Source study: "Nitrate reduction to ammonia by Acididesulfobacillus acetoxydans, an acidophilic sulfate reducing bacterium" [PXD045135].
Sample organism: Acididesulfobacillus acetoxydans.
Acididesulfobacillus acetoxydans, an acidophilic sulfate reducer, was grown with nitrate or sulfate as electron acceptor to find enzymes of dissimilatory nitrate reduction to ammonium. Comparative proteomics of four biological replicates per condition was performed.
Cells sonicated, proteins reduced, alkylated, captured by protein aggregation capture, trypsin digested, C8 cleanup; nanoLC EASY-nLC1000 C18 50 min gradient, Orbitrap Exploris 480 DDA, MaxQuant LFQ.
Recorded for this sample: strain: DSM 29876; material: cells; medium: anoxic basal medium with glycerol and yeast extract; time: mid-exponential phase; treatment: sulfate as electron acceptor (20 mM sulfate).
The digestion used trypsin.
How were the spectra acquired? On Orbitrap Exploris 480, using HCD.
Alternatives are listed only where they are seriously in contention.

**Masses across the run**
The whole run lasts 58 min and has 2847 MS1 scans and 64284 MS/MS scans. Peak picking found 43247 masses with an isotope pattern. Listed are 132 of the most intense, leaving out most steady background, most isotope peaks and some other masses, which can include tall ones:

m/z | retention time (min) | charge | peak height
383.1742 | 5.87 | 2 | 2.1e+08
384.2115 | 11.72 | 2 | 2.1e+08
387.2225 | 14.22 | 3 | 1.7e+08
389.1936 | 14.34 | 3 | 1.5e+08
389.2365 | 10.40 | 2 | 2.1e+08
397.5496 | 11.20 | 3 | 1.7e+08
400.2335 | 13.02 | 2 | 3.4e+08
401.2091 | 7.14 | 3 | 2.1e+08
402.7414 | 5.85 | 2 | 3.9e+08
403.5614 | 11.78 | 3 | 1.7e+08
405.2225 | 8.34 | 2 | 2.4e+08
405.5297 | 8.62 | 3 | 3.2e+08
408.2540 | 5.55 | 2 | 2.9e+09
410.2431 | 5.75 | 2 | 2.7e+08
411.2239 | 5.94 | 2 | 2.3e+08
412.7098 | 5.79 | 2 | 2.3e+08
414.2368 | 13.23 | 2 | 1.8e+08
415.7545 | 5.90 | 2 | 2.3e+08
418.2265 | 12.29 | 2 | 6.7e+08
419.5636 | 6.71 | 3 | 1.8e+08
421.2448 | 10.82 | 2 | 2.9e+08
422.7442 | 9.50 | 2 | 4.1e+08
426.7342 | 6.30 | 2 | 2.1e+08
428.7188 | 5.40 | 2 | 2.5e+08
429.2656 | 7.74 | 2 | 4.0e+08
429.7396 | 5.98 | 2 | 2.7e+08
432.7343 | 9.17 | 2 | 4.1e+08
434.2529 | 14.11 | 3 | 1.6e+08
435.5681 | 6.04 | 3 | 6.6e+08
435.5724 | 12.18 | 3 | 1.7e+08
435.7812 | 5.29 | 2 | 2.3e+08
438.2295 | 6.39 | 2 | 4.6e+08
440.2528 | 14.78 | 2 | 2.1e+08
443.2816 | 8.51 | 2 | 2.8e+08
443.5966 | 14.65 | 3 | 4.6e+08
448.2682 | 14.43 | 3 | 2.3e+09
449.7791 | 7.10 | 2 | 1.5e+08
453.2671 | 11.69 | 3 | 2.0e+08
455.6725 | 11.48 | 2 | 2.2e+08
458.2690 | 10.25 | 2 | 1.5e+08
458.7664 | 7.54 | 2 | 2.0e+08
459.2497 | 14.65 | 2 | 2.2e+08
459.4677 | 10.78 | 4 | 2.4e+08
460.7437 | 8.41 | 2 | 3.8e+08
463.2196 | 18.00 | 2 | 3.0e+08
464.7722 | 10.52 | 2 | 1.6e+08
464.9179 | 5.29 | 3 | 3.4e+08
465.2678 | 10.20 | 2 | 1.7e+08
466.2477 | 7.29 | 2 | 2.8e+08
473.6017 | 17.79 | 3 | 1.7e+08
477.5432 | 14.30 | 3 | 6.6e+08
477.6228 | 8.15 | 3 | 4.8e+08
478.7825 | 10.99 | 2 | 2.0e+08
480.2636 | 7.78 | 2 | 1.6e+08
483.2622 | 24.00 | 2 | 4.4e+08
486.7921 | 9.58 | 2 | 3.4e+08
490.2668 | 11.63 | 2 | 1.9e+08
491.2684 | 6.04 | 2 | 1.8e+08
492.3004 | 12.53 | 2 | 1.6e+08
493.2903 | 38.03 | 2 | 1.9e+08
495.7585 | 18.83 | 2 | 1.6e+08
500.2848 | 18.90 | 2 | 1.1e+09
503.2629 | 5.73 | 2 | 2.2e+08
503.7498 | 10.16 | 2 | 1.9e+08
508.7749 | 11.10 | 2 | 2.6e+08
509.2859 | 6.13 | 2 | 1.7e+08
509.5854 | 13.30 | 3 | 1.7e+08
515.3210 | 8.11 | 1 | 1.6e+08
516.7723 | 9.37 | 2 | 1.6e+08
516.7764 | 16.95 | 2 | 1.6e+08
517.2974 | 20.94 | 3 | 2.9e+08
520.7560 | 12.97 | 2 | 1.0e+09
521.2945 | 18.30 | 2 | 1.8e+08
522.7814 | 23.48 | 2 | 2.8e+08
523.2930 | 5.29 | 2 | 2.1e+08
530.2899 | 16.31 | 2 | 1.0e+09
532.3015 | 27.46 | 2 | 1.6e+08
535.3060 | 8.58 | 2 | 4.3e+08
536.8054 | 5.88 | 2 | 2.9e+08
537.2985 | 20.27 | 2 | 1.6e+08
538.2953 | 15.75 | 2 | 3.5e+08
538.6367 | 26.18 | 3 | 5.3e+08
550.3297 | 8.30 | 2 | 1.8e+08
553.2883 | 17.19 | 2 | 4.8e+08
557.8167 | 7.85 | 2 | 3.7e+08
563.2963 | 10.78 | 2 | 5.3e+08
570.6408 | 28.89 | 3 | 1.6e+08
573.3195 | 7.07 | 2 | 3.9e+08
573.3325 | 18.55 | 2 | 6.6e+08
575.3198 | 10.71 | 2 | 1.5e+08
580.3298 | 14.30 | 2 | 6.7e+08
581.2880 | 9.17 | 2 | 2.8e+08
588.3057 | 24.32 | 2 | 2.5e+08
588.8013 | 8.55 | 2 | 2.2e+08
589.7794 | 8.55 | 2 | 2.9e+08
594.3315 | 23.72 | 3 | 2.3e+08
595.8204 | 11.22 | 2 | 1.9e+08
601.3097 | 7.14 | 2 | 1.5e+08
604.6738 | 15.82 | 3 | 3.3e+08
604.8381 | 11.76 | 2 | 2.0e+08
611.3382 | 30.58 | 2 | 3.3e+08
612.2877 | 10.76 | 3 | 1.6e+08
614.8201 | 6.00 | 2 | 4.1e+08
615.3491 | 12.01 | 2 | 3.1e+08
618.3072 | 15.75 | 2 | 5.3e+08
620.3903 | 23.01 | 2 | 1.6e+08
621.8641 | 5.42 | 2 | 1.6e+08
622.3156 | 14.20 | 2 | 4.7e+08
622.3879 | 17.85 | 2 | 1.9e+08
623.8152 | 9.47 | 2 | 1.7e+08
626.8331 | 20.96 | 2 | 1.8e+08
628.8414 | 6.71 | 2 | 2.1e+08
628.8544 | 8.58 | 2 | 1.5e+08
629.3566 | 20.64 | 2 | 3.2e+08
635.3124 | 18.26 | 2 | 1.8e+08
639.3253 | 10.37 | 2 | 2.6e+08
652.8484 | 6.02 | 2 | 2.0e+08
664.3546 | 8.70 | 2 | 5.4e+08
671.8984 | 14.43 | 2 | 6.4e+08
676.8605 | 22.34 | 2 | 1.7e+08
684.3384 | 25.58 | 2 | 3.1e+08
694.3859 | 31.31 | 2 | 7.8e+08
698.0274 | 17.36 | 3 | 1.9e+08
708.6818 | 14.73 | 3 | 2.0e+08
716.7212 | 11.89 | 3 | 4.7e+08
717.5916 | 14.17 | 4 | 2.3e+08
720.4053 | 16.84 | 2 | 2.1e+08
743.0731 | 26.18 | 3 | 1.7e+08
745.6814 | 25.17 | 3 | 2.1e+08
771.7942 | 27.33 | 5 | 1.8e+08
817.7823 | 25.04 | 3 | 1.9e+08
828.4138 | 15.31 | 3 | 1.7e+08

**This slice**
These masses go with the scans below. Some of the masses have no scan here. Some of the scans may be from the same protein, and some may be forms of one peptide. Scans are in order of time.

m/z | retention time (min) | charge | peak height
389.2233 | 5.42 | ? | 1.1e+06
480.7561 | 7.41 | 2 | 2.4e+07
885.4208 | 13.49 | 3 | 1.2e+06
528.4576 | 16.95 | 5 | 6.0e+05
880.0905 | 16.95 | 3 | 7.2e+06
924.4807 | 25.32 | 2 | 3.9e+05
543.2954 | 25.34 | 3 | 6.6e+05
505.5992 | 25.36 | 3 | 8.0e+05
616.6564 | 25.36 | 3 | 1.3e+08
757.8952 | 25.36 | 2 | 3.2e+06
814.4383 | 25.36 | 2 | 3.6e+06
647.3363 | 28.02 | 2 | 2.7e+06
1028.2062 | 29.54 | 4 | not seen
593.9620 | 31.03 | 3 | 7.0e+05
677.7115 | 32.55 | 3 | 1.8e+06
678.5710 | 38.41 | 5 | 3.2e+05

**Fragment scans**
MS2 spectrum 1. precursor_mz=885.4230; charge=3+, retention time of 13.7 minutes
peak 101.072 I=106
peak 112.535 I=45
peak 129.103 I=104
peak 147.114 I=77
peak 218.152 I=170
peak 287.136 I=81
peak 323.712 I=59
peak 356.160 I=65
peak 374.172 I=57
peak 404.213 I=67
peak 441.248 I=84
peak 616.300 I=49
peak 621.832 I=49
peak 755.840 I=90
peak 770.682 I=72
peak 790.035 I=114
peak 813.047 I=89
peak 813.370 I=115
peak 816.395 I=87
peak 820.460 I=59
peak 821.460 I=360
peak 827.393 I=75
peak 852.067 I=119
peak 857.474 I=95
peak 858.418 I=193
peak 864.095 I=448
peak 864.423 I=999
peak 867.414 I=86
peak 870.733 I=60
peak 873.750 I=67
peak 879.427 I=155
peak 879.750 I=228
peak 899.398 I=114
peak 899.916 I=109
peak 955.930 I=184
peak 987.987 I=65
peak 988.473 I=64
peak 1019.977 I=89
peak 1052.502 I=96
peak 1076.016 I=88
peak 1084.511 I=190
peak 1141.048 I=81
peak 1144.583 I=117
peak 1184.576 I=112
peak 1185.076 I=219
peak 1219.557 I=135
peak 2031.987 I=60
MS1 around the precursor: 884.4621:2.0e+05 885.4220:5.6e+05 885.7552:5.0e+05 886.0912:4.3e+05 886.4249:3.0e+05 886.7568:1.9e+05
Assignment: TGQSIEKITADTDRDHYM[+15.9949]TAGEAK
ID confidence: 0.90
Fragment assignments: 101.07 (immonium Q), 129.10 (y1-H2O), 147.11 (y1), 218.15 (y2), 287.14 (b3), 356.16 (b4-H2O), 374.17 (b4), 404.21 (y4), 616.30 (b6), 755.84 (y13^2), 816.40 (b15^2), 857.47 (b8), 864.10 (p-CH4SO^3), 864.42 (p-CH4SO^3 13C), 879.43 (p-H2O^3), 879.75 (p-NH3^3), 899.40 (y16^2), 955.93 (y17^2), 987.99 (y18-CH4SO^2), 1019.98 (y18^2), 1052.50 (y19-CH4SO^2), 1076.02 (y19-NH3^2), 1084.51 (y19^2), 1141.05 (y20^2), 1144.58 (b11), 1184.58 (y21^2), 1185.08 (y21^2 13C)

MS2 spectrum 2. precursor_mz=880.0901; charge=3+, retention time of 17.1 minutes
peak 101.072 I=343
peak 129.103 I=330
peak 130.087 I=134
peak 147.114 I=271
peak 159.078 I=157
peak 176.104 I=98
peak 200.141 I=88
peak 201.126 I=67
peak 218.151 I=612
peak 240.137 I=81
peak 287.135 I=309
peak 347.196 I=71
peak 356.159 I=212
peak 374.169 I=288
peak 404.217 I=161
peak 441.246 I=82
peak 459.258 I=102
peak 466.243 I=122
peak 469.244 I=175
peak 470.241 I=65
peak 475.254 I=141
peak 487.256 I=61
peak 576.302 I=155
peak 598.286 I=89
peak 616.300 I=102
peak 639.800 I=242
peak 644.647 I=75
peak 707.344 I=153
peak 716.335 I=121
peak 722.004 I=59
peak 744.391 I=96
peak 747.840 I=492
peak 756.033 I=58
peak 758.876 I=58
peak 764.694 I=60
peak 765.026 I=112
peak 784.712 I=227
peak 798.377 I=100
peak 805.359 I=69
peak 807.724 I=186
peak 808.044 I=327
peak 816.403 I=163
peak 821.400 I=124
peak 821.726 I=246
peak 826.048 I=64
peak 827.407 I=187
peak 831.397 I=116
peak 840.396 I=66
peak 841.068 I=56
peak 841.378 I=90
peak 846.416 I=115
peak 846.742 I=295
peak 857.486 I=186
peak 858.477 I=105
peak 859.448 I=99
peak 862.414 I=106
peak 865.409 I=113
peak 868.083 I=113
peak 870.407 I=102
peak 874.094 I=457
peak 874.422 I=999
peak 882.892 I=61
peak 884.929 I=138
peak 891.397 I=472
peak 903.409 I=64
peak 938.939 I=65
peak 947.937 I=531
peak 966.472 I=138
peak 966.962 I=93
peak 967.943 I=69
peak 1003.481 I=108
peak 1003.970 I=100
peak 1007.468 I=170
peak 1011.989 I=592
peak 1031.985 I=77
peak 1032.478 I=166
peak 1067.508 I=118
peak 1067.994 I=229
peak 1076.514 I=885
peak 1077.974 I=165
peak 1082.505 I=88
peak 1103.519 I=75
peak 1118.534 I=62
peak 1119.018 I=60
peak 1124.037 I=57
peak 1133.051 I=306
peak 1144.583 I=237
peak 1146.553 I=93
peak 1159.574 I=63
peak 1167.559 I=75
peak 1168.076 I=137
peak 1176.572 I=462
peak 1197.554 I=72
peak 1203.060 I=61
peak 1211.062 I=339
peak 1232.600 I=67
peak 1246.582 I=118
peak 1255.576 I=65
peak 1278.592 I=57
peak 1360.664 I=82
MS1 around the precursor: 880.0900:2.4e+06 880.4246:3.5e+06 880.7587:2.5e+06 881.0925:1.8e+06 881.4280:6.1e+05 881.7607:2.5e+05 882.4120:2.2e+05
Relative to scan 1, this peptide measures about 16.00 Da lighter. Recurring here: that scan's b4, b6, b8, b11, b15^2, y1, y2 and y4. Shifted by that mass, divided by the ion's charge: scan 1's y13^2 to 747.84, y16^2 to 891.40, y17^2 to 947.94, y18^2 to 1011.99, y19^2 to 1076.51.
Assignment: TGQSIEKITADTDRDHYMTAGEAK
ID confidence: 0.99
Fragment assignments: 101.07 (immonium Q), 129.10 (y1-H2O), 130.09 (y1-NH3), 147.11 (y1), 159.08 (b2), 200.14 (y2-H2O), 201.13 (y2-NH3), 218.15 (y2), 287.14 (b3), 347.20 (y3), 356.16 (b4-H2O), 374.17 (b4), 404.22 (y4), 459.26 (a5), 469.24 (b5-H2O), 475.25 (y5), 487.26 (b5), 576.30 (y6), 598.29 (b6-H2O), 616.30 (b6), 639.80 (y11^2), 707.34 (y7), 744.39 (b7), 747.84 (y13^2), 784.71 (y21^3), 805.36 (y14^2), 816.40 (b15^2), 857.49 (b8), 870.41 (y8), 874.09 (p-H2O^3), 874.42 (p-NH3^3), 882.89 (y16-NH3^2), 884.93 (b16^2), 891.40 (y16^2), 938.94 (y17-H2O^2), 947.94 (y17^2), 966.47 (b17^2), 1003.48 (y18-NH3^2), 1007.47 (y9), 1011.99 (y18^2), 1031.99 (b18^2), 1032.48 (b18^2 13C), 1067.51 (y19-H2O^2), 1067.99 (y19-NH3^2), 1076.51 (y19^2), 1082.51 (b19^2), 1124.04 (y20-H2O^2), 1133.05 (y20^2), 1144.58 (b11), 1146.55 (b21^2), 1167.56 (y21-H2O^2), 1176.57 (y21^2), 1211.06 (b22^2), 1246.58 (b23^2), 1278.59 (y11), 1360.66 (b13)

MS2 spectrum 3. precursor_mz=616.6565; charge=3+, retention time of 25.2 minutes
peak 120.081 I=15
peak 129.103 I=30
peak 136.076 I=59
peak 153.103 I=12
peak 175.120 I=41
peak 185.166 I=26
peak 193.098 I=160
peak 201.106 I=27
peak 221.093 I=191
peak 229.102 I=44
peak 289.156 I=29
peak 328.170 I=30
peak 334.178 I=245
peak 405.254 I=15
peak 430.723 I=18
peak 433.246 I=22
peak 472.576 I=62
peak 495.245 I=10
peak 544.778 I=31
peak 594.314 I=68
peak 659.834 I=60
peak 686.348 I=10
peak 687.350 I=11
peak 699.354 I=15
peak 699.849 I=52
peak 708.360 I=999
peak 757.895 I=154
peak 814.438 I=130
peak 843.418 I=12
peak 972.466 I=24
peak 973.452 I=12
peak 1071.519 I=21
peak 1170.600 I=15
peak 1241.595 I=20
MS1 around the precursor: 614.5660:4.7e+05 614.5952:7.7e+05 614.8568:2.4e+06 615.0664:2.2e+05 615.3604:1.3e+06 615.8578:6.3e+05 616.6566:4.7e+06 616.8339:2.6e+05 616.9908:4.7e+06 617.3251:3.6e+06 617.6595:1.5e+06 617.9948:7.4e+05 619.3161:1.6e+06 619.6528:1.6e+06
Assignment: GYLVPMVVEQTNRGER
ID confidence: 0.99
Fragment assignments: 136.08 (immonium Y), 175.12 (y1), 193.10 (a2), 201.11 (int(PM-CO)), 221.09 (b2), 229.10 (int(PM)), 328.17 (int(VPM)), 334.18 (b3), 405.25 (a4), 430.72 (y7^2), 433.25 (b4), 495.25 (y8^2), 544.78 (y9^2), 594.31 (y10^2), 659.83 (y11^2), 699.35 (y12-H2O^2), 699.85 (y12-NH3^2), 708.36 (y12^2), 757.90 (y13^2), 814.44 (y14^2), 843.42 (y7-NH3), 1071.52 (y9-NH3), 1170.60 (y10-NH3)

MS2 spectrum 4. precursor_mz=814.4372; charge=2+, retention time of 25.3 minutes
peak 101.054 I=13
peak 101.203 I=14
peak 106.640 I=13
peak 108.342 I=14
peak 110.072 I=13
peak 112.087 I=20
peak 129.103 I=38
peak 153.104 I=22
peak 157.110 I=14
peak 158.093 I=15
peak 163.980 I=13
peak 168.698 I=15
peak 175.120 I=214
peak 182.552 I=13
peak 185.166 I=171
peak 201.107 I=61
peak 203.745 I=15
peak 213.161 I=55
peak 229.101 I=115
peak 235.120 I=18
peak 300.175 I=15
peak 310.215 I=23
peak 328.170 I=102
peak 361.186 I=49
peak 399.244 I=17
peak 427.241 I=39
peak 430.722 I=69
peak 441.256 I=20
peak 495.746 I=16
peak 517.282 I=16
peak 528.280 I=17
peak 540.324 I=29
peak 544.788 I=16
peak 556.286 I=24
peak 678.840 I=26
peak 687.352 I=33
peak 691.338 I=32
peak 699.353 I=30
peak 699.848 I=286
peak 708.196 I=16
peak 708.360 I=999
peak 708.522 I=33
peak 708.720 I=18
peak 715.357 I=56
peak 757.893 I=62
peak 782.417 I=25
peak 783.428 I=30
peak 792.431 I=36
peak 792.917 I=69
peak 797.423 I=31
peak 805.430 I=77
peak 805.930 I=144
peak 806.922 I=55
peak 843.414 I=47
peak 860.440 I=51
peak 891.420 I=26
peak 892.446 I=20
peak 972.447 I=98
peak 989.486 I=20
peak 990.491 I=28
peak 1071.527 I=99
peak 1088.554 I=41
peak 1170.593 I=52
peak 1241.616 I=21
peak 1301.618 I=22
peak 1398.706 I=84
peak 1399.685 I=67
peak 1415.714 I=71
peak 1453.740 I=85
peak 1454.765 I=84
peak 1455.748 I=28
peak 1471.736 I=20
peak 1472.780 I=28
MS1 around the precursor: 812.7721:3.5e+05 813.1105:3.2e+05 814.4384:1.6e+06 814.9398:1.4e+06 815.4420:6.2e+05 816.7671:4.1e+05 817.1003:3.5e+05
Compared with scan 3, the neutral mass is about 220.09 Da lighter. The two peak together, so the shorter may have broken off the longer in the ion source. The peaks in common include scan 3's y1, y7^2, y12^2 and y13^2. Moved by the same mass: that scan's b4 to 213.16 (b2 here).
Assignment: LVPMVVEQTNRGER
ID confidence: 0.99
Fragment assignments: 112.09 (immonium R-NH3), 157.11 (y1-H2O), 158.09 (y1-NH3), 175.12 (y1), 185.17 (a2), 201.11 (int(PM-CO)), 213.16 (b2), 229.10 (int(PM)), 310.22 (b3), 328.17 (int(VPM)), 361.19 (y3), 427.24 (int(VPMV)), 430.72 (y7^2), 441.26 (b4), 517.28 (y4), 540.32 (b5), 556.29 (int(PMVVE)), 699.35 (y12-H2O^2), 699.85 (y12-NH3^2), 708.36 (y12^2), 715.36 (y6-NH3), 757.89 (y13^2), 805.43 (p-H2O^2), 805.93 (p-NH3^2), 843.41 (y7-NH3), 860.44 (y7), 972.45 (y8-NH3), 989.49 (y8), 1071.53 (y9-NH3), 1088.55 (y9), 1170.59 (y10-NH3), 1415.71 (y12), 1453.74 (b13)

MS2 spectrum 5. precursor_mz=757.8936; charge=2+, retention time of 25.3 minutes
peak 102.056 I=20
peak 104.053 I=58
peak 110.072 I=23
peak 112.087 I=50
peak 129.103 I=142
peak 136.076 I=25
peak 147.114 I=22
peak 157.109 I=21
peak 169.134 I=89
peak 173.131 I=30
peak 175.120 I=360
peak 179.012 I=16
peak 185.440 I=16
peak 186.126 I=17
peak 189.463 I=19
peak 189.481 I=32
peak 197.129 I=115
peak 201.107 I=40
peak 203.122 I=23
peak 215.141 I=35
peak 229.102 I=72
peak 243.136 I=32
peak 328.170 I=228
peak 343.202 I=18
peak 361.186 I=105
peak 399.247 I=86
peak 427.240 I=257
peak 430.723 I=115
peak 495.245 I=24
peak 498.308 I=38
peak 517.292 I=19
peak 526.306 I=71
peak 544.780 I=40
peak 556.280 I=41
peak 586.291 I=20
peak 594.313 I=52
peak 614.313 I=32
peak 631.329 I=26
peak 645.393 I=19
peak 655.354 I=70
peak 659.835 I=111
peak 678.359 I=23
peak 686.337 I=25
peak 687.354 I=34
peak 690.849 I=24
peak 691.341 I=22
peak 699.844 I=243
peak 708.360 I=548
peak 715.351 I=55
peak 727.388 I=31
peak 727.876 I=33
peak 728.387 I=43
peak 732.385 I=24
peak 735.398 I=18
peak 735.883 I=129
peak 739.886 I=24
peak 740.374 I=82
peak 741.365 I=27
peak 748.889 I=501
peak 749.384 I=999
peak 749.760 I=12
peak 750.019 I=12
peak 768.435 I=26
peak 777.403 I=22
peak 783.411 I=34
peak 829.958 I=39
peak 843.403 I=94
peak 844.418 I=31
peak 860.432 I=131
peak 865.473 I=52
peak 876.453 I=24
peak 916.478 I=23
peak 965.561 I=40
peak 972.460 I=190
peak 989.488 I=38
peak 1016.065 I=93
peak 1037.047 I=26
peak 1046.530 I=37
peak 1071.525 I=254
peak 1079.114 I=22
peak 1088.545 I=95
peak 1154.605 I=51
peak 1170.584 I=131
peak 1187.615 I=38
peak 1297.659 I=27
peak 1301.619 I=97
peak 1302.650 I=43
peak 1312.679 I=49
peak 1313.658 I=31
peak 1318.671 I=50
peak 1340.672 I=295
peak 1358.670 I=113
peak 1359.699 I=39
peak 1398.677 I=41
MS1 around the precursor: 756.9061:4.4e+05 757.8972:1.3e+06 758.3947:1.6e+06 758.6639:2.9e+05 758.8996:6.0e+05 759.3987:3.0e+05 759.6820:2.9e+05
Against scan 4, the neutral mass is about 113.09 Da lighter. The two peak together, so the shorter may have broken off the longer in the ion source. The peaks in common include scan 4's y1, y3, y4, y7, y7^2, y8, y9 and y12^2. Shifted by that mass: that scan's b3 to 197.13 (b2 here), b4 to 328.17 (b3 here), b5 to 427.24 (b4 here), b13 to 1340.67 (b12 here).
Assignment: VPMVVEQTNRGER
ID confidence: 0.99
Fragment assignments: 102.06 (immonium E), 104.05 (immonium M), 112.09 (immonium R-NH3), 157.11 (y1-H2O), 169.13 (a2), 175.12 (y1), 197.13 (b2), 201.11 (int(PM-CO)), 229.10 (int(PM)), 328.17 (b3), 361.19 (y3), 399.25 (a4), 427.24 (b4), 430.72 (y7^2), 495.25 (y8^2), 517.29 (y4), 526.31 (b5), 544.78 (y9^2), 556.28 (int(PMVVE)), 594.31 (y10^2), 631.33 (y5), 655.35 (b6), 659.84 (y11^2), 699.84 (y12-NH3^2), 708.36 (y12^2), 715.35 (y6-NH3), 732.39 (y6), 748.89 (p-H2O^2), 749.38 (p-NH3^2), 783.41 (b7), 843.40 (y7-NH3), 860.43 (y7), 972.46 (y8-NH3), 989.49 (y8), 1071.53 (y9-NH3), 1088.55 (y9), 1154.61 (b10), 1170.58 (y10-NH3), 1187.62 (y10), 1301.62 (y11-NH3), 1312.68 (a12), 1318.67 (y11), 1340.67 (b12), 1398.68 (y12-NH3)

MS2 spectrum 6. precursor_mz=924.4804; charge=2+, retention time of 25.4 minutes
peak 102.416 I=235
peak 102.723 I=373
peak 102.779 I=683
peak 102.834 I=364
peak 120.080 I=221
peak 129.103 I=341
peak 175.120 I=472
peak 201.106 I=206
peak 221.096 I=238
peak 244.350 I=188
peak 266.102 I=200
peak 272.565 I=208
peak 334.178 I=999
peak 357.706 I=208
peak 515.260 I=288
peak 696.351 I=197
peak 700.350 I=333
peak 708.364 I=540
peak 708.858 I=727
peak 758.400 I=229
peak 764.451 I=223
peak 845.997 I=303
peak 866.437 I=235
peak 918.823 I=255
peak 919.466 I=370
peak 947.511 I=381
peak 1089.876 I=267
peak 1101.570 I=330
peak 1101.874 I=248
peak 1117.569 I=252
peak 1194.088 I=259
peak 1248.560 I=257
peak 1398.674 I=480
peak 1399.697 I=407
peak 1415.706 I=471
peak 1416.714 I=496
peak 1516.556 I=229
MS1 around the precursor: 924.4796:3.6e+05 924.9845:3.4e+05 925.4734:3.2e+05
The same neutral mass as scan 3, in a different charge state and at about the same time. Recurring here: scan 3's b2, b3, y1 and y12^2.
Assignment: GYLVPMVVEQTNRGER
ID confidence: 0.90
Fragment assignments: 175.12 (y1), 221.10 (b2), 334.18 (b3), 708.36 (y12^2), 1398.67 (y12-NH3), 1415.71 (y12), 1416.71 (y12 13C)

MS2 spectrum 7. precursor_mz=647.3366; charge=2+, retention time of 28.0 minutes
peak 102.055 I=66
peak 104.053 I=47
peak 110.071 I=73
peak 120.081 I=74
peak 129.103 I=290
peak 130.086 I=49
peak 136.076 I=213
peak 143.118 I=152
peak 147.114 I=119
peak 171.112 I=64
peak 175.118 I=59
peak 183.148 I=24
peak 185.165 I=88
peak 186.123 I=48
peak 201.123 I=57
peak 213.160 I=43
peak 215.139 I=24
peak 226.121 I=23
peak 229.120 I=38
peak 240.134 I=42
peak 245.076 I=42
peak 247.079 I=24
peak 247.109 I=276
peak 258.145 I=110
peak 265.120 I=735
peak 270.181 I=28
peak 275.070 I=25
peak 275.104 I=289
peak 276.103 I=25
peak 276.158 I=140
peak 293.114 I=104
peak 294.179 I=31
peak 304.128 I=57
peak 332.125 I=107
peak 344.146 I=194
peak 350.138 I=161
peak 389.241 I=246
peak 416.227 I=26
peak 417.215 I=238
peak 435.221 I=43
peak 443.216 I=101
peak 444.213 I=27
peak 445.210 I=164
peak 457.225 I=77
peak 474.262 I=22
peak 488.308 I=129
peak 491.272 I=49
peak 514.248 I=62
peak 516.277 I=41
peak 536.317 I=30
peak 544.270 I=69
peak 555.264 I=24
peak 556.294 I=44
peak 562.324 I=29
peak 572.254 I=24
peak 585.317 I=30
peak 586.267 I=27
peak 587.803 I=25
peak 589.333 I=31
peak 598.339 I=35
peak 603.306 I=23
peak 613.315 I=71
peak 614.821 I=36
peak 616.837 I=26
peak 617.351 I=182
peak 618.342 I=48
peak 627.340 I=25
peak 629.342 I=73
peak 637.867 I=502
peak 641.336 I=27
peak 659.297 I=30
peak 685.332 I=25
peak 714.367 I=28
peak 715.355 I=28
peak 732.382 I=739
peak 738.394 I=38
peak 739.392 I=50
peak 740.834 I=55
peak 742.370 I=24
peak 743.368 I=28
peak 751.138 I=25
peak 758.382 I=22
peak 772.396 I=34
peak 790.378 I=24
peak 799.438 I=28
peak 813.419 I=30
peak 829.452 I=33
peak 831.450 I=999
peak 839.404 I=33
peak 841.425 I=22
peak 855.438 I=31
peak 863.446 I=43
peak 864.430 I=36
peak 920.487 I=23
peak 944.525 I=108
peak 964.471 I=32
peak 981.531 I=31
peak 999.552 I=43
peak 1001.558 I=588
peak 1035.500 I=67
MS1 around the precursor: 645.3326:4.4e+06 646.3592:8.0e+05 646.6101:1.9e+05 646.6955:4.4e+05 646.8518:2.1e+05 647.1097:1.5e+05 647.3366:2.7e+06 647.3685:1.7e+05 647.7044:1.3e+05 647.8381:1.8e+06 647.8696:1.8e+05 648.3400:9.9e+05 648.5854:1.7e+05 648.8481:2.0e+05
Assignment: EYGLVDEVIEK
ID confidence: 0.99
Fragment assignments: 102.06 (a1), 129.10 (y1-H2O), 130.09 (y1-NH3), 136.08 (immonium Y), 143.12 (int(GL-CO)), 147.11 (y1), 171.11 (int(GL)), 185.17 (int(LV-CO)), 201.12 (int(EV-CO)), 213.16 (int(LV)), 229.12 (int(EV)), 245.08 (int(DE)), 258.15 (y2-H2O), 265.12 (a2), 270.18 (int(GLV)), 275.10 (b2-H2O), 276.16 (y2), 293.11 (b2), 332.13 (b3-H2O), 344.15 (int(VDE)), 350.14 (b3), 389.24 (y3), 416.23 (y7^2), 443.22 (int(VDEV)), 445.21 (b4-H2O), 488.31 (y4), 544.27 (b5-H2O), 617.35 (y5), 659.30 (b6-H2O), 714.37 (y6-H2O), 715.36 (y6-NH3), 732.38 (y6), 831.45 (y7), 944.53 (y8), 1001.56 (y9)

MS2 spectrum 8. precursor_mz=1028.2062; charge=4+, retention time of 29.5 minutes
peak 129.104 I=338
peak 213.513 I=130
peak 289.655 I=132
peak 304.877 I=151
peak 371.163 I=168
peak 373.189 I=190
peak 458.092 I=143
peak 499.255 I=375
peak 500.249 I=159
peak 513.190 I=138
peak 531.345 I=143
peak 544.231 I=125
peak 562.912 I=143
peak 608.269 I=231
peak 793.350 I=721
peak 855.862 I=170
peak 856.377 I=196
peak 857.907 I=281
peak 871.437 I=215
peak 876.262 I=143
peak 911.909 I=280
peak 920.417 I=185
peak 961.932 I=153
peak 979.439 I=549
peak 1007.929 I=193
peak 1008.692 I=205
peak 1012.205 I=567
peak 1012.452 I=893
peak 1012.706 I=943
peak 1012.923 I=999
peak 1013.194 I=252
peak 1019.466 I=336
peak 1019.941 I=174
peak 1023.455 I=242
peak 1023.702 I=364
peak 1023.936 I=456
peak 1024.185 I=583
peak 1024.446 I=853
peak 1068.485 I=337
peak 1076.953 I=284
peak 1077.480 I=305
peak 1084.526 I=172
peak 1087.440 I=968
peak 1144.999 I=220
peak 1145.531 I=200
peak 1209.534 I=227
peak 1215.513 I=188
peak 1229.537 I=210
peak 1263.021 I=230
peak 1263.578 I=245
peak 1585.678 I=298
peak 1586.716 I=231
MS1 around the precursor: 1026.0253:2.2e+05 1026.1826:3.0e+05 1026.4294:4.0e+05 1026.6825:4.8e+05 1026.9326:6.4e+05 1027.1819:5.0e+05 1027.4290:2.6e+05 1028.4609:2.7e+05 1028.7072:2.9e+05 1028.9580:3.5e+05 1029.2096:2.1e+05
Assignment: unidentified

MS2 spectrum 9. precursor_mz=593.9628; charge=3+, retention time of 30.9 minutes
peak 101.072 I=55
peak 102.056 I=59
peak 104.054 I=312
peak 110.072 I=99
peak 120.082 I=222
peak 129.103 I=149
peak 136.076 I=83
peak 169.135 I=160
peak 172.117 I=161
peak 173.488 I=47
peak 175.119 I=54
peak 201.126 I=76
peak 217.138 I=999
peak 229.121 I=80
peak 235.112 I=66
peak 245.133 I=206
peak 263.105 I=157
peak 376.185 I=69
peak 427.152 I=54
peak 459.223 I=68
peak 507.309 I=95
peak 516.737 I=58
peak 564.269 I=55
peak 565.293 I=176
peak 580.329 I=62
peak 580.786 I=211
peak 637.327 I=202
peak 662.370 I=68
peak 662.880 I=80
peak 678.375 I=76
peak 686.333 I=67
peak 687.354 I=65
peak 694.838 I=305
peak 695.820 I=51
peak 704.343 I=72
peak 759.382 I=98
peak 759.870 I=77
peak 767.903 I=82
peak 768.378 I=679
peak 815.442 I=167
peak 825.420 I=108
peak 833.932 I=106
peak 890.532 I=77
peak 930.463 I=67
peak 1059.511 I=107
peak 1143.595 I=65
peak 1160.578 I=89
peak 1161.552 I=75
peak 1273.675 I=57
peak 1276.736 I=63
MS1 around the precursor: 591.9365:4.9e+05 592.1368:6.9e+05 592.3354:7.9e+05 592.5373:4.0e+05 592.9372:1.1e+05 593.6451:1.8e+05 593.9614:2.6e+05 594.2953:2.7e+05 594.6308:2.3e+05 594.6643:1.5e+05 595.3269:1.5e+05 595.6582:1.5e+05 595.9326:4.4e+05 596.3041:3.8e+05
Assignment: MIFDLTEDHIMMRK
ID confidence: 0.99
Fragment assignments: 102.06 (immonium E), 104.05 (immonium M), 110.07 (immonium H), 120.08 (immonium F), 129.10 (y1-H2O), 201.13 (int(DL-CO)), 217.14 (a2), 229.12 (int(DL)), 245.13 (b2), 263.11 (int(FD)), 565.29 (y4), 580.79 (y9^2), 637.33 (y10^2), 678.38 (y5), 686.33 (y11-NH3^2), 694.84 (y11^2), 759.87 (y12-NH3^2), 768.38 (y12^2), 815.44 (y6), 930.46 (y7), 1059.51 (y8)

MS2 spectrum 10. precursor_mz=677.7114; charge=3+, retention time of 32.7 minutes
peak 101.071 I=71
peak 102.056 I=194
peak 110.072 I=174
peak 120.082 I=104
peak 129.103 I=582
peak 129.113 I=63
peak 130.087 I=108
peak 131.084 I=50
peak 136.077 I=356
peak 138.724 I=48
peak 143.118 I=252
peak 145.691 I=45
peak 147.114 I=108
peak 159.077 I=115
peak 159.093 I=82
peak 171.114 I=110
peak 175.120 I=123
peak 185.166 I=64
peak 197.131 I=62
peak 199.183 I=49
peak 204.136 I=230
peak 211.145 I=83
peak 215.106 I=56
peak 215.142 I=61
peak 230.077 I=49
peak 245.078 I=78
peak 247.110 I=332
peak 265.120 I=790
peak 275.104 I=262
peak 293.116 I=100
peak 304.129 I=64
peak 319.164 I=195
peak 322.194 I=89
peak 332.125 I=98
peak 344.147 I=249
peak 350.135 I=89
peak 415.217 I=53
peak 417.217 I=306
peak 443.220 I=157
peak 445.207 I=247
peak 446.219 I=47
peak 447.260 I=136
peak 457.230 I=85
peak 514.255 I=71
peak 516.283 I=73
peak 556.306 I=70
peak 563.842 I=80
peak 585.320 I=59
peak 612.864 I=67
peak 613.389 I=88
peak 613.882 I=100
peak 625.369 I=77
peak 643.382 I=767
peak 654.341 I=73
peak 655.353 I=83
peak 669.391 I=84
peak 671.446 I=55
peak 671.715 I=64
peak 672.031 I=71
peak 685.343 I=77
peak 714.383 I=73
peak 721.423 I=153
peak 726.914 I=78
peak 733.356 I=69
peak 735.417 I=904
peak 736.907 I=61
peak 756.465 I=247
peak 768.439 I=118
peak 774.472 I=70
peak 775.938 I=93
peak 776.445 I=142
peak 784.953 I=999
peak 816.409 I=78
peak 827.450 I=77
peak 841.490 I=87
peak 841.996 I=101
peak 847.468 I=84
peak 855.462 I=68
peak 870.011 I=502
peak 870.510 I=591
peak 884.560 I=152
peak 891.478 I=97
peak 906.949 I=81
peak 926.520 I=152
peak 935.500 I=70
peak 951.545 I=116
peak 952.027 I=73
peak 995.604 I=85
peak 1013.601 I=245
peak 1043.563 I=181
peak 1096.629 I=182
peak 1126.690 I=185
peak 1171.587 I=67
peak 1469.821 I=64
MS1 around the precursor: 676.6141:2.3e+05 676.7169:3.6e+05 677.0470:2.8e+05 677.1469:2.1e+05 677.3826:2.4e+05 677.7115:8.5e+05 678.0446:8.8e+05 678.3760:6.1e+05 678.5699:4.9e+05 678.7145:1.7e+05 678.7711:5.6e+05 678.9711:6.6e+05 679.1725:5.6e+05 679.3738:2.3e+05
Compared with scan 7, the neutral mass is about 737.45 Da heavier. The peaks in common include scan 7's b2, b3 and y1. Shifted by that mass, divided by the ion's charge: scan 7's y2 to 1013.60 (y9 here), y3 to 1126.69 (y10 here), y6 to 1469.82 (y13 here), y7^2 to 784.95 (y14^2 here).
Assignment: EYGLVDEVIEKIPVKDGK
ID confidence: 0.99
Fragment assignments: 102.06 (a1), 129.10 (y1-H2O), 130.09 (y1-NH3), 136.08 (immonium Y), 143.12 (int(GL-CO)), 147.11 (y1), 171.11 (int(GL)), 197.13 (int(PV)), 204.14 (y2), 211.15 (int(IP)), 215.11 (int(VD)), 245.08 (int(DE)), 265.12 (a2), 275.10 (b2-H2O), 293.12 (b2), 319.16 (y3), 322.19 (y6^2), 332.13 (b3-H2O), 344.15 (int(VDE)), 350.14 (b3), 443.22 (int(VDEV)), 445.21 (b4-H2O), 447.26 (y4), 457.23 (int(LVDE)), 563.84 (y10^2), 613.39 (y11^2), 625.37 (y6-H2O), 643.38 (y6), 669.39 (y12-NH3^2), 671.72 (p-H2O^3), 672.03 (p-NH3^3), 726.91 (y13-NH3^2), 735.42 (y13^2), 756.47 (y7), 775.94 (y14-H2O^2), 776.45 (y14-NH3^2), 784.95 (y14^2), 841.49 (y15^2), 842.00 (y15^2 13C), 870.01 (y16^2), 870.51 (y16^2 13C), 884.56 (y8), 951.55 (y17^2), 995.60 (y9-H2O), 1013.60 (y9), 1126.69 (y10), 1469.82 (y13)

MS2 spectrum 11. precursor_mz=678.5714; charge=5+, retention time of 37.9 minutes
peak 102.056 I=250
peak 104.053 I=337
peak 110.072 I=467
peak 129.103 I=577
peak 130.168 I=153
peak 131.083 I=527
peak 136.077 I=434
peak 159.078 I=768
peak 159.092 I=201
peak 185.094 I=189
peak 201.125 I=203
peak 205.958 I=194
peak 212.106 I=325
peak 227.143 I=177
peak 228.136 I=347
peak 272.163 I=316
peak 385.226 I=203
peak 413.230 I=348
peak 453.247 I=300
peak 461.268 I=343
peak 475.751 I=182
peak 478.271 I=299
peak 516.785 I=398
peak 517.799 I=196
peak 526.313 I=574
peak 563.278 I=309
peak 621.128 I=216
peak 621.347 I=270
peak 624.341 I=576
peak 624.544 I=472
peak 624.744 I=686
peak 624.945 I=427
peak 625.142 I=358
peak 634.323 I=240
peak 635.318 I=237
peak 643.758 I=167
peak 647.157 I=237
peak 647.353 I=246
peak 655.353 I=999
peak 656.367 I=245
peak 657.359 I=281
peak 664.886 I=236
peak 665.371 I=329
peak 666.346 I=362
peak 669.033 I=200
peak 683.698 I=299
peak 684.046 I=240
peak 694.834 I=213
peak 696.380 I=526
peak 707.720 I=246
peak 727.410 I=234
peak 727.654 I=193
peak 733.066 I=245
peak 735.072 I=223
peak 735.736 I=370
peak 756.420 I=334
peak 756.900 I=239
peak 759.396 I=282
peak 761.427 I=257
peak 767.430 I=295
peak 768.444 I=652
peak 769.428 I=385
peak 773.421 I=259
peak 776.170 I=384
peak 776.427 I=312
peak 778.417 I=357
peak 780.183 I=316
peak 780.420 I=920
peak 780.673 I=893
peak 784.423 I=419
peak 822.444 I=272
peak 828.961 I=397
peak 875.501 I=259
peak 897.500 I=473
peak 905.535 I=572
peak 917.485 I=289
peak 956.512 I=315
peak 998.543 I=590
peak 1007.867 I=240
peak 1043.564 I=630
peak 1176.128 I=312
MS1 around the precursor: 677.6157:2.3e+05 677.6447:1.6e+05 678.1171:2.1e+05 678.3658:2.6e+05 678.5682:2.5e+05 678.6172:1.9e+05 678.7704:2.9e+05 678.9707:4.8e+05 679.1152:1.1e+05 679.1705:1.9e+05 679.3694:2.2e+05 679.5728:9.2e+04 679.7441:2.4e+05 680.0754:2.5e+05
Assignment: SALPNSEILIHQPLIGGHGLSGQATEIEIHTR
ID confidence: 0.90
Fragment assignments: 102.06 (immonium E), 110.07 (immonium H), 131.08 (a2), 159.08 (b2), 228.14 (int(IGG)), 272.16 (b3), 413.23 (y3), 526.31 (y4), 624.34 (y29^5), 624.54 (y29^5 13C), 624.74 (y29^5 13C2), 624.95 (y29^5 13C3), 655.35 (y5), 768.44 (y6), 784.42 (y22^3), 897.50 (y25^3), 998.54 (y8), 1043.56 (y20^2), 1176.13 (y22^2)

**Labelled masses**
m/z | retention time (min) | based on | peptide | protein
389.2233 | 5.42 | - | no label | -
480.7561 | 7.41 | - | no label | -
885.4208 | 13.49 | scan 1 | TGQSIEKITADTDRDHYM[+15.9949]TAGEAK | clpP
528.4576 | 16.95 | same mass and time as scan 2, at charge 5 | TGQSIEKITADTDRDHYMTAGEAK | clpP
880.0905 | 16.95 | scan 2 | TGQSIEKITADTDRDHYMTAGEAK | clpP
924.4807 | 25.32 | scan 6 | GYLVPMVVEQTNRGER | clpP
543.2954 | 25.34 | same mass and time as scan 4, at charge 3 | LVPMVVEQTNRGER | clpP
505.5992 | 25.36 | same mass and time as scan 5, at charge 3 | VPMVVEQTNRGER | clpP
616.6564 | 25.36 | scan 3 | GYLVPMVVEQTNRGER | clpP
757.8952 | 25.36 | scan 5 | VPMVVEQTNRGER | clpP
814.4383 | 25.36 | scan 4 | LVPMVVEQTNRGER | clpP
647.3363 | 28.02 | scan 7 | EYGLVDEVIEK | clpP
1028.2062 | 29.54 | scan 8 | no label | -
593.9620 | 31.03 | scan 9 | MIFDLTEDHIMMRK | Acyl-CoA dehydrogenase (A0A8S0XAY4)
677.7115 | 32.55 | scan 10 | EYGLVDEVIEKIPVKDGK | clpP
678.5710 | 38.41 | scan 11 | SALPNSEILIHQPLIGGHGLSGQATEIEIHTR | clpP

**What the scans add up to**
- Scans 1, 2, 3, 4, 5, 6, 7, 10 and 11: 7 peptides of ATP-dependent Clp protease proteolytic subunit (clpP, A0A8S0WKV6). These scans cover residues 2-17, 114-145 and 162-203 of its 206 residues.